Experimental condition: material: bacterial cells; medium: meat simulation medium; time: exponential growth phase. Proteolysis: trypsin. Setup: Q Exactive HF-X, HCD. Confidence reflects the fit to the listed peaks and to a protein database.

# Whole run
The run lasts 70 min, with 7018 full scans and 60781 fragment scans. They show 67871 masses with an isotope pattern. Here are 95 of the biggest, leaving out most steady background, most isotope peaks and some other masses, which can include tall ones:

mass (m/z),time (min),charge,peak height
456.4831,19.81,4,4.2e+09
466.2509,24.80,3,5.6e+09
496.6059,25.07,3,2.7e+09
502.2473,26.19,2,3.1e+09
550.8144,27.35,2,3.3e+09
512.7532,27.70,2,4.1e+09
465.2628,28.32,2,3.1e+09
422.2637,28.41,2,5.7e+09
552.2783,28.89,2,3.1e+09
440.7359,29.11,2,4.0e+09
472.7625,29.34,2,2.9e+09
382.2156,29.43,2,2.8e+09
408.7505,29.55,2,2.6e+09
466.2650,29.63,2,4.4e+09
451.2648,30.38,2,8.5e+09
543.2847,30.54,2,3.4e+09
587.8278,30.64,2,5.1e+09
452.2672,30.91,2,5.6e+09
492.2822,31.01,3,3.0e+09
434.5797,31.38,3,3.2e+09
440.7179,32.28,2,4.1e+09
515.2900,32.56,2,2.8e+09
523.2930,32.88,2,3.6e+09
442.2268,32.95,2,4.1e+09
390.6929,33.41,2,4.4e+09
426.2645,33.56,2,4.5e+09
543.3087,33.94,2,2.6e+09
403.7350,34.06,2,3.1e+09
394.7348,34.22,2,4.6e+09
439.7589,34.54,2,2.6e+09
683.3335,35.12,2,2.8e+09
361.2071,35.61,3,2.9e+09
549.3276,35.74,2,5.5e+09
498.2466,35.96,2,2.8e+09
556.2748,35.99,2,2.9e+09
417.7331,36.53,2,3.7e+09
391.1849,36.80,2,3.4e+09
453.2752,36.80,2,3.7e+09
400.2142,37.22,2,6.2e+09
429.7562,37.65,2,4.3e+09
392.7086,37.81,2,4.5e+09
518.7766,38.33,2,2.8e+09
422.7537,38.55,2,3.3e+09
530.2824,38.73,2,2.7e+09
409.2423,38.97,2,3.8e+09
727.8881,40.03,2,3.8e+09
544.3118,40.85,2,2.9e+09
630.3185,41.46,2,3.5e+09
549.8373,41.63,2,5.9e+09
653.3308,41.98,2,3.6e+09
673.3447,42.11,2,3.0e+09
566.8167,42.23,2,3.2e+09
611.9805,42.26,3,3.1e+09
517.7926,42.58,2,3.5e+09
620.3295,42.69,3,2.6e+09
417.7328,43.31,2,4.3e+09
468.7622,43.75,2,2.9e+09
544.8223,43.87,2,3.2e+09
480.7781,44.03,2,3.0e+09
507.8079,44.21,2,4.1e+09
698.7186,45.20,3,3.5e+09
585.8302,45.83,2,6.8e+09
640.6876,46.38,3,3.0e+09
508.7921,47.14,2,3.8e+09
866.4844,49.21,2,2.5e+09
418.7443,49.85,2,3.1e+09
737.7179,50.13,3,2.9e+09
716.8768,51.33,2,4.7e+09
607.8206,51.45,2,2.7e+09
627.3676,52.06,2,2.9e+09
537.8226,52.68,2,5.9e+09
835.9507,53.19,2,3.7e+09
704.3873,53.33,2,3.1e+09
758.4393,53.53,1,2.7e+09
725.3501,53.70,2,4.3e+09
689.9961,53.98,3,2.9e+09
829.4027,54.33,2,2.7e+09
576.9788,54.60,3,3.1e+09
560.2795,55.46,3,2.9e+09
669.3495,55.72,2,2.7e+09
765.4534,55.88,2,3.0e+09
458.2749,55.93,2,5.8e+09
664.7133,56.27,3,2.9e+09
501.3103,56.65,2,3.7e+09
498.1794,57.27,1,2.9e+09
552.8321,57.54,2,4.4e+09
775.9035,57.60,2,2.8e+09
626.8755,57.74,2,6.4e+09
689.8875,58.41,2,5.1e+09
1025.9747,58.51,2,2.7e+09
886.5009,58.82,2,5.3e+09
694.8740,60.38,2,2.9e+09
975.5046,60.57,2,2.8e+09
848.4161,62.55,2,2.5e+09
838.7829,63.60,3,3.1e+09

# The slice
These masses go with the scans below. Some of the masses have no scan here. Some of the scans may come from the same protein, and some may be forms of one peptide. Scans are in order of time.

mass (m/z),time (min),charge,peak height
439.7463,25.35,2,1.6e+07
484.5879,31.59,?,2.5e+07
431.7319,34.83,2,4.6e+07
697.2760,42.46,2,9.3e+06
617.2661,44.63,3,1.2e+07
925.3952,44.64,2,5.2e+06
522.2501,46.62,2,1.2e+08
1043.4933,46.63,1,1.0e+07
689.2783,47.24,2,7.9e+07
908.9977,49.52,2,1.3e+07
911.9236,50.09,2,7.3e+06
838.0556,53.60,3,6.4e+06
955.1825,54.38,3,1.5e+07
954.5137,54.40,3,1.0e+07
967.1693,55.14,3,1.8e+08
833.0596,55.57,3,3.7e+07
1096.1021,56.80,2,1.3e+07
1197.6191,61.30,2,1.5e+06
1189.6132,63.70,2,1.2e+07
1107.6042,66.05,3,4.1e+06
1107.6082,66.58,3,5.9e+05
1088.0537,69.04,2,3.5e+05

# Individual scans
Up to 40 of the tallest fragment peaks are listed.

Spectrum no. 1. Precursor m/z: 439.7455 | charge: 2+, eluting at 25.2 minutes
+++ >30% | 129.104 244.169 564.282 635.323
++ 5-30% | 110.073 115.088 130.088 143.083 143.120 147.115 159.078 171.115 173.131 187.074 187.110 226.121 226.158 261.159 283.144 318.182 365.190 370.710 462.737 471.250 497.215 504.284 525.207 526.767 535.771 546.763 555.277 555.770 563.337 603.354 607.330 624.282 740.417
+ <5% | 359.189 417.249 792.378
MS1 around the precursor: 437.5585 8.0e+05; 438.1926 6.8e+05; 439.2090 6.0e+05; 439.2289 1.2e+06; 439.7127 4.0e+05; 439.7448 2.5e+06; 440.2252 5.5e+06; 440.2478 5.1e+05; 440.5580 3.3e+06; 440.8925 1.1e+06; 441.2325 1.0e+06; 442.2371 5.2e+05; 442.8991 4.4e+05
Peak assignments:
635.323	b5
244.169	y2
129.104	y1-H2O
147.115	y1
130.088	y1-NH3
173.131	a2
359.189	y3
Possible peptides:
* LSYRDPK (90%)

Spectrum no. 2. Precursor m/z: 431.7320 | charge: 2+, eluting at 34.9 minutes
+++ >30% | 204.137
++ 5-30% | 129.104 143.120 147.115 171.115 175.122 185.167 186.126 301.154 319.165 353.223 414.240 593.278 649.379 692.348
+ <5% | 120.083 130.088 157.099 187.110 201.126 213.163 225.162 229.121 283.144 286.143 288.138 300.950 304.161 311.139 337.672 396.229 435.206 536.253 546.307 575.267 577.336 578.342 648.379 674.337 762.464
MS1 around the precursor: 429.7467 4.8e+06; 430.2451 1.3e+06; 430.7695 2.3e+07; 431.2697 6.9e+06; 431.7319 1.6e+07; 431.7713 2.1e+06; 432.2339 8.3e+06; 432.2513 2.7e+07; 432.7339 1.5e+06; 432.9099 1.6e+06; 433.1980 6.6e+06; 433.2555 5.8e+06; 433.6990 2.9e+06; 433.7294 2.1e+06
Peak assignments:
143.120	a2
593.278	y5
692.348	y6
171.115	b2
175.122	y1
337.672	y6-H2O²⁺
536.253	y4
575.267	y5-H2O
674.337	y6-H2O
435.206	y3
288.138	y5-H2O²⁺
304.161	y2
Possible peptides:
* GIVGTMER (99%)

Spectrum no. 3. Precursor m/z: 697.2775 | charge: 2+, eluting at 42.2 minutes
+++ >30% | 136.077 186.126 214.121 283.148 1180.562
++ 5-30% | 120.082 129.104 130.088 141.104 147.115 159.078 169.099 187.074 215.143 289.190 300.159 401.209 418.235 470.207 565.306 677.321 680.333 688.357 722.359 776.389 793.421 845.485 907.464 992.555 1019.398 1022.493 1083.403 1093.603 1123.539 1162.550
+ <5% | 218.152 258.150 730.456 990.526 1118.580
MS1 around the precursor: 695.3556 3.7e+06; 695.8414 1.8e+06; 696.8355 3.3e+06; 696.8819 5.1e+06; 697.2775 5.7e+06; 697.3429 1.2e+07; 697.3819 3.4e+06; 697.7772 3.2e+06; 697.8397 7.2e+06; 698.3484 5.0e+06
Peak assignments:
136.077	immonium Y
283.148	a2
120.082	immonium F
1083.403	y8
147.115	y1
1019.398	y8-CH4SO
130.088	y1-NH3
Possible peptides:
* YFDDDEM(ox)WEK (60%)

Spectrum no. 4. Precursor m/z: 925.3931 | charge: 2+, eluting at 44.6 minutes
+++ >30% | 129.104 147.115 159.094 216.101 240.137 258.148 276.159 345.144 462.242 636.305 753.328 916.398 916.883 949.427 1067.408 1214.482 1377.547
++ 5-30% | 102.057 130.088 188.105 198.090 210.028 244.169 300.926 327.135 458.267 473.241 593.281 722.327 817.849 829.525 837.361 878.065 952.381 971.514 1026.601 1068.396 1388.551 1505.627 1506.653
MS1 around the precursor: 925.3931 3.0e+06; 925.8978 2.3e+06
Peak assignments:
1377.547	y10
1214.482	y9
216.101	b2
129.104	y1-H2O
159.094	immonium W
916.883	parent-NH3²⁺
636.305	b5
462.242	y3
258.148	y2-H2O
147.115	y1
276.159	y2
1067.408	y8
753.328	y11²⁺
345.144	b3
916.398	parent-H2O²⁺
327.135	b3-H2O
952.381	y7
593.281	y4
102.057	immonium E
198.090	b2-H2O
722.327	y5
188.105	a2
1505.627	y11
817.849	y12²⁺
1388.551	b11
837.361	y6
130.088	y1-NH3
473.241	b4
Possible peptides:
* NTEKYFDDDEMWEK (99%)

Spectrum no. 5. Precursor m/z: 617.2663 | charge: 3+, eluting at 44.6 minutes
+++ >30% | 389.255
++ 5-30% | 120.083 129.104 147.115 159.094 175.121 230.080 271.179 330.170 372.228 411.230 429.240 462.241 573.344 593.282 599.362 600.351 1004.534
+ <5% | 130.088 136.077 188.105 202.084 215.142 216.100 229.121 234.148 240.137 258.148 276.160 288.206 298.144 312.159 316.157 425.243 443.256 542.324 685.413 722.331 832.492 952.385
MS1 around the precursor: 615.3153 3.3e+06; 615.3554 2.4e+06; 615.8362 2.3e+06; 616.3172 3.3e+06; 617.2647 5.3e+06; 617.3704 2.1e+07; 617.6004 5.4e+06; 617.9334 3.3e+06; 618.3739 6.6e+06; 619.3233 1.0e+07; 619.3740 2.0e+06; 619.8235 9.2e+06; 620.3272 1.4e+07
Same neutral mass as scan 4, in a different charge state and at about the same time. Recurring here: scan 4's b2, y1, y2, y3, y4, y5 and y7.
Peak assignments:
129.104	y1-H2O
120.083	immonium F
147.115	y1
593.282	y4
462.241	y3
159.094	immonium W
188.105	a2
130.088	y1-NH3
258.148	y2-H2O
276.160	y2
136.077	immonium Y
722.331	y5
216.100	b2
952.385	y7
Possible peptides:
* NTEKYFDDDEMWEK (99%)

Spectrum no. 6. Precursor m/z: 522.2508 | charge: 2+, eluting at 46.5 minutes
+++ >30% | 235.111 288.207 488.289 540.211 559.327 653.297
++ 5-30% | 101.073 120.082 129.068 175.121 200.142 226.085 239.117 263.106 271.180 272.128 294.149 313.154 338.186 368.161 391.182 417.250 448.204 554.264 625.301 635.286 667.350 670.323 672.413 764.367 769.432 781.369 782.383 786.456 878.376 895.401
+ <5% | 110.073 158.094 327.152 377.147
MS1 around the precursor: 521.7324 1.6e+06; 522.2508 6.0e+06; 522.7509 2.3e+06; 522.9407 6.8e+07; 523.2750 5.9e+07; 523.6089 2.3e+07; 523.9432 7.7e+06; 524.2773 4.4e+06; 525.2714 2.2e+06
Peak assignments:
235.111	a2
338.186	y2
175.121	y1
554.264	y4
120.082	immonium F
263.106	b2
667.350	y5
764.367	y6-NH3
158.094	y1-NH3
377.147	b3
Possible peptides:
* DFNITDYR (99%)
Likely also present: THEGDLQNLAAEIR/3 at m/z 522.94, with b2 239.117, y2 288.207, b3 368.161, y3 417.250, y4 488.289, b5 540.211, y5 559.327, b6 653.297, y6 672.413, y7 786.456, b8 895.401

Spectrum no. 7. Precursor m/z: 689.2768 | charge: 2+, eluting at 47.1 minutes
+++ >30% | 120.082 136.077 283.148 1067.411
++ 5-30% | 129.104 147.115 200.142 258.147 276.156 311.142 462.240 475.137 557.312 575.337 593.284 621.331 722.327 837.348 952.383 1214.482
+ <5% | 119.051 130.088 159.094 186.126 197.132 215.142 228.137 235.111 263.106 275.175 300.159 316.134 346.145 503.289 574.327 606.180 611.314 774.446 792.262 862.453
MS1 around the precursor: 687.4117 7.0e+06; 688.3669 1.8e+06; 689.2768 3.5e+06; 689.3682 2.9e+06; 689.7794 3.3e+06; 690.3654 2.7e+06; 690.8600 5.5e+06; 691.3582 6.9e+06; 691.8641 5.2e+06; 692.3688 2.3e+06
Relative to scan 4, this peptide measures about 472.23 Da lighter. The peaks in common include scan 4's y2, y3, y4, y5, y6, y7, y8 and y9.
Peak assignments:
136.077	immonium Y
283.148	a2
1067.411	y8
120.082	immonium F
462.240	y3
1214.482	y9
147.115	y1
952.383	y7
311.142	b2
129.104	y1-H2O
593.284	y4
258.147	y2-H2O
475.137	internal-DDDE
837.348	y6
722.327	y5
276.156	y2
130.088	y1-NH3
235.111	internal-FD-CO
263.106	internal-FD
159.094	immonium W
316.134	internal-WE
Possible peptides:
* YFDDDEMWEK (99%)

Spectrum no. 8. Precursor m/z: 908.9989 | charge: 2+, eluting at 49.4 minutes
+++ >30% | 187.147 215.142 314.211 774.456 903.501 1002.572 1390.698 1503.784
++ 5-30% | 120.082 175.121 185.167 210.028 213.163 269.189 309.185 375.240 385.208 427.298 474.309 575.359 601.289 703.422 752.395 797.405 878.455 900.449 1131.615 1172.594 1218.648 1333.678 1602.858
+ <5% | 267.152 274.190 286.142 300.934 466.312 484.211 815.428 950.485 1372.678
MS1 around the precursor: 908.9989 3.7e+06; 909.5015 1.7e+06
Peak assignments:
215.142	b2
314.211	b3
1390.698	y13
903.501	y8
1002.572	y9
187.147	a2
774.456	y7
1503.784	y14
375.240	y3
1218.648	y11
1333.678	y12
1131.615	y10
575.359	y5
175.121	y1
703.422	y6
185.167	internal-LV-CO
213.163	internal-LV
474.309	y4
752.395	y14²⁺
427.298	b4
1602.858	y15
274.190	y2
815.428	b8
286.142	internal-LGD
1372.678	y13-H2O
466.312	b5-H2O
Possible peptides:
* TLVLGDSEVEAQTVTVR (99%)

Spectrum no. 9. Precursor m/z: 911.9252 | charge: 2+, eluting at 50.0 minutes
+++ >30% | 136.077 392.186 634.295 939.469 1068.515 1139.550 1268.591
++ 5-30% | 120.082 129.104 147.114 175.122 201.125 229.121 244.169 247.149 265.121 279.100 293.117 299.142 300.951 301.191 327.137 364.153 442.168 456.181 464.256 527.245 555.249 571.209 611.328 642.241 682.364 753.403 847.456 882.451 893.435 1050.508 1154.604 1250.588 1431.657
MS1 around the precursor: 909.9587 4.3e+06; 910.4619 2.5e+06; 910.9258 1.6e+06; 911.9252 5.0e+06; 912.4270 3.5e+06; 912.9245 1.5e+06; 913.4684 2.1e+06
Peak assignments:
136.077	immonium Y
939.469	y9
1139.550	y11
392.186	b3
1068.515	y10
1268.591	y12
299.142	internal-YY-CO
301.191	y3
464.256	y4
753.403	y7
229.121	b2
293.117	internal-YE
1431.657	y13
327.137	internal-YY
611.328	y5
682.364	y6
456.181	internal-YYE
364.153	internal-YEA
244.169	y2
571.209	internal-DYYE
882.451	y8
1250.588	y12-H2O
442.168	internal-DYY
201.125	a2
1050.508	y10-H2O
120.082	immonium F
265.121	internal-YE-CO
279.100	internal-DY
147.114	y1
555.249	b4
129.104	y1-H2O
Possible peptides:
* LDYYEAEGEAAFYGPK (99%)

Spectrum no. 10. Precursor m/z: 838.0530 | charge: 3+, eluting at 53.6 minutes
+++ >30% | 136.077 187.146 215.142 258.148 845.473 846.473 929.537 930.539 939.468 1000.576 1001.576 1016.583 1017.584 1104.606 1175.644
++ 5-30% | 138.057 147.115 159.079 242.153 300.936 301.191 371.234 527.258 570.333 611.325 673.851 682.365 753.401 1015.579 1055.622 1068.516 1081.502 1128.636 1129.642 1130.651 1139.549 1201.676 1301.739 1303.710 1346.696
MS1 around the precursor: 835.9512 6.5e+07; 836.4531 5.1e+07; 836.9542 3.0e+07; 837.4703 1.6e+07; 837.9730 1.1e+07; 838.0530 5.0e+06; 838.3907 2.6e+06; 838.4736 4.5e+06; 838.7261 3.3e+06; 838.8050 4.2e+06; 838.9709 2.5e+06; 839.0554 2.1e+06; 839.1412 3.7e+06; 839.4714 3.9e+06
Against scan 9, the neutral mass is about 689.30 Da heavier. Recurring here: that scan's y1, y3, y5, y6, y7, y9, y10 and y11. Shifted by that mass: that scan's b3 to 1081.502 (b9 here).
Peak assignments:
939.468	y9
136.077	immonium Y
753.401	y7
301.191	y3
1068.516	y10
147.115	y1
1139.549	y11
1081.502	b9
682.365	y6
611.325	y5
Possible peptides:
* AM(ox)DDLKLDYYEAEGEAAFYGPK (90%)

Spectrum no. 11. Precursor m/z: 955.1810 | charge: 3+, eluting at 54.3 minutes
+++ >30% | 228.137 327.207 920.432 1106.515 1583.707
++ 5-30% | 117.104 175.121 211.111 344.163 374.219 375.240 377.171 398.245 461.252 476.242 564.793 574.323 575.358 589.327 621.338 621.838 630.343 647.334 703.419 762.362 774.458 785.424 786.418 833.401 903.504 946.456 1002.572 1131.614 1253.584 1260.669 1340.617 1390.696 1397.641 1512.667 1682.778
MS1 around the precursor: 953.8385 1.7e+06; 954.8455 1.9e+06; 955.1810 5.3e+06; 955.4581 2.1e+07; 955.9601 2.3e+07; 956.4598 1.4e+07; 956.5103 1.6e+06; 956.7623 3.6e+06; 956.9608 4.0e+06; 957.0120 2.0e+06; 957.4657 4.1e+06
Peak assignments:
375.240	y3
785.424	b7
903.504	y8
175.121	y1
1390.696	y13
1002.572	y9
774.458	y7
575.358	y5
703.419	y6
621.838	b11-H2O²⁺+i
621.338	b11-H2O²⁺
630.343	b11²⁺
344.163	internal-QTN
564.793	b10-H2O²⁺
1131.614	y10
Possible peptides:
* EAQTNKIPYTLVLGDSEVEAQTVTVR picked at isotope +2 (85%)

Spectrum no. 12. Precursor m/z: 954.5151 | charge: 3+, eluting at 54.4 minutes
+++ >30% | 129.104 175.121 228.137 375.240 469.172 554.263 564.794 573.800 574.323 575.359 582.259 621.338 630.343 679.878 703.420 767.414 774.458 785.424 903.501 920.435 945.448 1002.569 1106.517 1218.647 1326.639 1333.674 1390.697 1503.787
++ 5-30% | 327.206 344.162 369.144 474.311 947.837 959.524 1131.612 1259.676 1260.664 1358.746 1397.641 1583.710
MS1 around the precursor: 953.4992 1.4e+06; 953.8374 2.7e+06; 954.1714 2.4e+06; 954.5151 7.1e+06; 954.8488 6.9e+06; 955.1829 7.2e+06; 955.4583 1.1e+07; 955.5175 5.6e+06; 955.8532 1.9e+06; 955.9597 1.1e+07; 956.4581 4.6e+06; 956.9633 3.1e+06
Against scan 8, the neutral mass is about 1044.54 Da heavier. Shared peaks include scan 8's y7, y8, y9, y10, y11, y12, y13 and y14. Moved by the same mass: scan 8's b2 to 1259.676 (b11 here), b3 to 1358.746 (b12 here).
Peak assignments:
903.501	y8
785.424	b7
1390.697	y13
375.240	y3
1002.569	y9
774.458	y7
621.338	b11-H2O²⁺
175.121	y1
630.343	b11²⁺
575.359	y5
703.420	y6
573.800	b10²⁺
1503.787	y14
1218.647	y11
679.878	b12²⁺
1333.674	y12
767.414	b7-H2O
564.794	b10-H2O²⁺
1131.612	y10
474.311	y4
344.162	internal-QTN
1259.676	b11
1358.746	b12
Possible peptides:
* EAQTNKIPYTLVLGDSEVEAQTVTVR (99%)

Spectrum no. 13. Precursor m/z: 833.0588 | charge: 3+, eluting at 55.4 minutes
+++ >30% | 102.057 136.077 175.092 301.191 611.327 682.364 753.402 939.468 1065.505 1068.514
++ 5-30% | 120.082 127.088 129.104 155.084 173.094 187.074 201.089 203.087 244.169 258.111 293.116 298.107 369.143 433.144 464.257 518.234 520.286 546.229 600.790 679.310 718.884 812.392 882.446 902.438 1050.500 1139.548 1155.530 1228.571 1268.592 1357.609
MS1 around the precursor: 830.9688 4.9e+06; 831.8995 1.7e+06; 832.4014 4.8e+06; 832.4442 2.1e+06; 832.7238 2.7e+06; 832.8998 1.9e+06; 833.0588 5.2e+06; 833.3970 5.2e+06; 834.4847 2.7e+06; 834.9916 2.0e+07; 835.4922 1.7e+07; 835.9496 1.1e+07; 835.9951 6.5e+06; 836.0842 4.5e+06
Peak assignments:
136.077	immonium Y
939.468	y9
753.402	y7
301.191	y3
682.364	y6
1065.505	b9
1068.514	y10
175.092	a2
611.327	y5
102.057	immonium E
1139.548	y11
127.088	internal-GP-CO
201.089	internal-EA
464.257	y4
129.104	y1-H2O
882.446	y8
1228.571	b10
203.087	b2
902.438	b8
244.169	y2
293.116	internal-YE
173.094	internal-EA-CO
1357.609	b11
258.111	internal-AEG
546.229	b5
187.074	internal-EG
679.310	b11²⁺
1268.592	y12
120.082	immonium F
520.286	internal-KLDY
1050.500	y10-H2O
433.144	b4
155.084	internal-GP
518.234	a5
Possible peptides:
* AMDDLKLDYYEAEGEAAFYGPK picked at isotope +1 (99%)

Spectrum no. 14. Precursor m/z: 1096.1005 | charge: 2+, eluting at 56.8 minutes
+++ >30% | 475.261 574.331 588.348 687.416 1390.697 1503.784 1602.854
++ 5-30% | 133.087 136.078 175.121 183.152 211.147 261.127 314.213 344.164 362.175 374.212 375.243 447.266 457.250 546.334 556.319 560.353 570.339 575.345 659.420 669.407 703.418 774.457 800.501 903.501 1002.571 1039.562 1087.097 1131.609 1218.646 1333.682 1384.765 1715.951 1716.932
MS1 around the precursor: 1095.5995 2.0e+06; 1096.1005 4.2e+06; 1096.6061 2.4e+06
Peak assignments:
1390.697	y13
687.416	b6
1503.784	y14
475.261	b4
574.331	internal-PYTLV
588.348	b5
1602.854	y15
457.250	b4-H2O
1218.646	y11
362.175	internal-PYT
800.501	b7
344.164	internal-PYT-H2O
211.147	b2
774.457	y7
375.243	y3
1333.682	y12
659.420	a6
903.501	y8
175.121	y1
560.353	a5
1002.571	y9
183.152	a2
669.407	b6-H2O
570.339	b5-H2O
261.127	internal-PY
136.078	immonium Y
374.212	b3
703.418	y6
447.266	a4
1131.609	y10
1715.951	y16
314.213	internal-TLV
Possible peptides:
* IPYTLVLGDSEVEAQTVTVR picked at isotope +1 (99%)

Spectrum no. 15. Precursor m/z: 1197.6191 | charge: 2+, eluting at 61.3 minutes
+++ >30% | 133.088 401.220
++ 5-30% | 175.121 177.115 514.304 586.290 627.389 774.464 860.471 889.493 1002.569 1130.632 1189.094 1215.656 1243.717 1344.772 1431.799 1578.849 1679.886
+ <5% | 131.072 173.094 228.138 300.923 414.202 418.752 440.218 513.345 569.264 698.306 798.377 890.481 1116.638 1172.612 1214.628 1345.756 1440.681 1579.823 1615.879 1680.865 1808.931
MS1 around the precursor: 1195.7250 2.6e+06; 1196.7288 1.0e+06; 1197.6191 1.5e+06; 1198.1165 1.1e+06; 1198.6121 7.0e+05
Peak assignments:
401.220	y3
514.304	y4
1130.632	y9
889.493	y7
1002.569	y8
774.464	y6
1431.799	y12
175.121	y1
1243.717	y10
1344.772	y11
627.389	y5
1578.849	y13
1679.886	y14
586.290	b6
1189.094	parent-NH3²⁺
173.094	b2
440.218	b5-NH3
569.264	b6-NH3
798.377	b8-H2O
1615.879	y14-CH4SO
414.202	internal-LGNE
698.306	b7-NH3
1808.931	y15
Possible peptides:
* TALGNEETM(ox)STIQLDFLLPER (90%)

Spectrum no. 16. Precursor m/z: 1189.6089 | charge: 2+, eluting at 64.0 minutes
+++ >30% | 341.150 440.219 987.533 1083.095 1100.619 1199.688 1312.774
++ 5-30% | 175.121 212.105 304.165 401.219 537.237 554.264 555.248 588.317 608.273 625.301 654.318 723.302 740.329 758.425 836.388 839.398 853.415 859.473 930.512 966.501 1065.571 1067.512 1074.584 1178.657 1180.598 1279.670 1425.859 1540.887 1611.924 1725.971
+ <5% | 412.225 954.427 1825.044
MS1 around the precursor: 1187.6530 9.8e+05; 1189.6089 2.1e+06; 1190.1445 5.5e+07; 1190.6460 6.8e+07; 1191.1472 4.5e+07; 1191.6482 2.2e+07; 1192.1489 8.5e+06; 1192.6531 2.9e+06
Peak assignments:
440.219	b5-NH3
401.219	y3
1180.598	parent-H2O²⁺
175.121	y1
304.165	y2
Possible peptides:
* TALGNEETMSTIQLDFLLPER (55%)

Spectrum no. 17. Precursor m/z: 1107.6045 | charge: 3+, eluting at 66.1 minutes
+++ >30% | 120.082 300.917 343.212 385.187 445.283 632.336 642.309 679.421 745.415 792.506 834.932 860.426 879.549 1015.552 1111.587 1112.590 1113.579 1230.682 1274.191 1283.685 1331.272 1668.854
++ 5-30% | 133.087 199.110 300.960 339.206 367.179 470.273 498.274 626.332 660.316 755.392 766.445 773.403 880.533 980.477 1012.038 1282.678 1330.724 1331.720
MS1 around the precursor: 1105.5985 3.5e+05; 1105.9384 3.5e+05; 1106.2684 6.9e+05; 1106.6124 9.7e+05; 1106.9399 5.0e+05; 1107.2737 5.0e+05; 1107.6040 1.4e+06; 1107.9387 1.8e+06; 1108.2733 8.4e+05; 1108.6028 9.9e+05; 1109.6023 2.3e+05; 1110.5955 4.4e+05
Peak assignments:
1668.854	y16
1230.682	y23²⁺
834.932	y16²⁺
120.082	immonium F
1274.191	y24²⁺
385.187	internal-PTW
445.283	y4
1015.552	y28³⁺
679.421	internal-PLQVQI
642.309	b6-H2O
860.426	b8
980.477	y9
367.179	internal-PTW-H2O
773.403	b7
339.206	internal-PLQ
199.110	internal-PT
755.392	b7-H2O
660.316	b6
1330.724	y25²⁺
498.274	internal-PTWL
1012.038	y19²⁺
Possible peptides:
* GAFPTWLSPLQVQIIPVNLGAHGEYADGIQK picked at isotope +1 (60%)

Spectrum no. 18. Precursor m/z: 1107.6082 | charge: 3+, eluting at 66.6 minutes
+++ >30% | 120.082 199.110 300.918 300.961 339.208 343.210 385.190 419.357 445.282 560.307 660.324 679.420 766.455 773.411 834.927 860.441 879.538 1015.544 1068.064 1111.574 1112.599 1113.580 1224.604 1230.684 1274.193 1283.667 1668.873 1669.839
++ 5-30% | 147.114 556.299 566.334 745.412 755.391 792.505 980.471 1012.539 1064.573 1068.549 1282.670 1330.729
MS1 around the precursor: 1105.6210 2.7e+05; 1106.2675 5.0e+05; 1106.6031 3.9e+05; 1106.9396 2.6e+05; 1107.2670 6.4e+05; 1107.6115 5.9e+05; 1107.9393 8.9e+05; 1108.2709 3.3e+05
Peak assignments:
1274.193	y24²⁺
834.927	y16²⁺
1668.873	y16
120.082	immonium F
1230.684	y23²⁺
445.282	y4
679.420	internal-PLQVQI
560.307	y5
660.324	b6
339.208	internal-PLQ
773.411	b7
385.190	internal-PTW
860.441	b8
980.471	y9
755.391	b7-H2O
745.412	a7
147.114	y1
566.334	internal-PLQVQ
1330.729	y25²⁺
1064.573	y29³⁺
Possible peptides:
* GAFPTWLSPLQVQIIPVNLGAHGEYADGIQK picked at isotope +1 (90%)

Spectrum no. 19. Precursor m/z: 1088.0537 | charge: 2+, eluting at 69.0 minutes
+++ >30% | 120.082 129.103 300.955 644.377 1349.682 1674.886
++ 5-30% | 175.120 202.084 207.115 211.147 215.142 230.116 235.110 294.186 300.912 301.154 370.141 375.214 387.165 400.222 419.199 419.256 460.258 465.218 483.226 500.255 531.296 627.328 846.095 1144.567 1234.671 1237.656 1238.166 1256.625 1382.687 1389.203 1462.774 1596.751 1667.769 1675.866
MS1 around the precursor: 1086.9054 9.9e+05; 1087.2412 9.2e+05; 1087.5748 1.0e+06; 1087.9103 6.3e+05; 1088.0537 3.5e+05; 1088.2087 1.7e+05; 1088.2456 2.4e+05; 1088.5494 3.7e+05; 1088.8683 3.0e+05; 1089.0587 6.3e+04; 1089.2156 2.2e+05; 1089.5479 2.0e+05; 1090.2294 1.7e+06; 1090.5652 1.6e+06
Peak assignments:
120.082	immonium F
1349.682	y12
644.377	y6
230.116	b2
1462.774	y13
1234.671	y11
531.296	y5
460.258	y4
175.120	y1
Possible peptides:
* TQTM(ox)SFIDFQMAILADVAR picked at isotope +1 (90%)

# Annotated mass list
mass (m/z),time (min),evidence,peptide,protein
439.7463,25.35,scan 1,LSYRDPK,thrS
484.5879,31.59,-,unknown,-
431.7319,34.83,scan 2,GIVGTMER,thrS
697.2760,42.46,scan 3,YFDDDEM(ox)WEK (uncertain),"thrS, if the peptide is right"
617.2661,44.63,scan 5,NTEKYFDDDEMWEK,thrS
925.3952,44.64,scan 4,NTEKYFDDDEMWEK,thrS
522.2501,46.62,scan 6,DFNITDYR,thrS
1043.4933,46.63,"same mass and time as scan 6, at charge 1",DFNITDYR,thrS
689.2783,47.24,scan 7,YFDDDEMWEK,thrS
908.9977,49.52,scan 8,TLVLGDSEVEAQTVTVR,thrS
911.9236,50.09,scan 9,LDYYEAEGEAAFYGPK,thrS
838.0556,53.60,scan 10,AM(ox)DDLKLDYYEAEGEAAFYGPK,thrS
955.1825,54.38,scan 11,EAQTNKIPYTLVLGDSEVEAQTVTVR picked at isotope +2,thrS
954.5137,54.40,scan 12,EAQTNKIPYTLVLGDSEVEAQTVTVR,thrS
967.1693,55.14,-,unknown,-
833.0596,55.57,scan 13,AMDDLKLDYYEAEGEAAFYGPK picked at isotope +1,thrS
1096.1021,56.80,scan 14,IPYTLVLGDSEVEAQTVTVR picked at isotope +1,thrS
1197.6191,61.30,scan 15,TALGNEETM(ox)STIQLDFLLPER,thrS
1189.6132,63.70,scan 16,TALGNEETMSTIQLDFLLPER (uncertain),"thrS, if the peptide is right"
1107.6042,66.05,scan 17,GAFPTWLSPLQVQIIPVNLGAHGEYADGIQK picked at isotope +1 (uncertain),"thrS, if the peptide is right"
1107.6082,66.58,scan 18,GAFPTWLSPLQVQIIPVNLGAHGEYADGIQK picked at isotope +1,thrS
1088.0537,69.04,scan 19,TQTM(ox)SFIDFQMAILADVAR picked at isotope +1,thrS

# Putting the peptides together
- Scans 1, 2, 4, 5, 6, 7, 8, 9, 10, 11, 12, 13, 14, 15, 18 and 19: 13 peptides of Threonine--tRNA ligase (thrS, A0AB35FYD6). These scans cover residues 416-423, 426-446, 454-475, 482-502, 524-531, 542-572, 596-621 and 628-646 of its 655 residues. Scans 3, 16 and 17 may belong here too.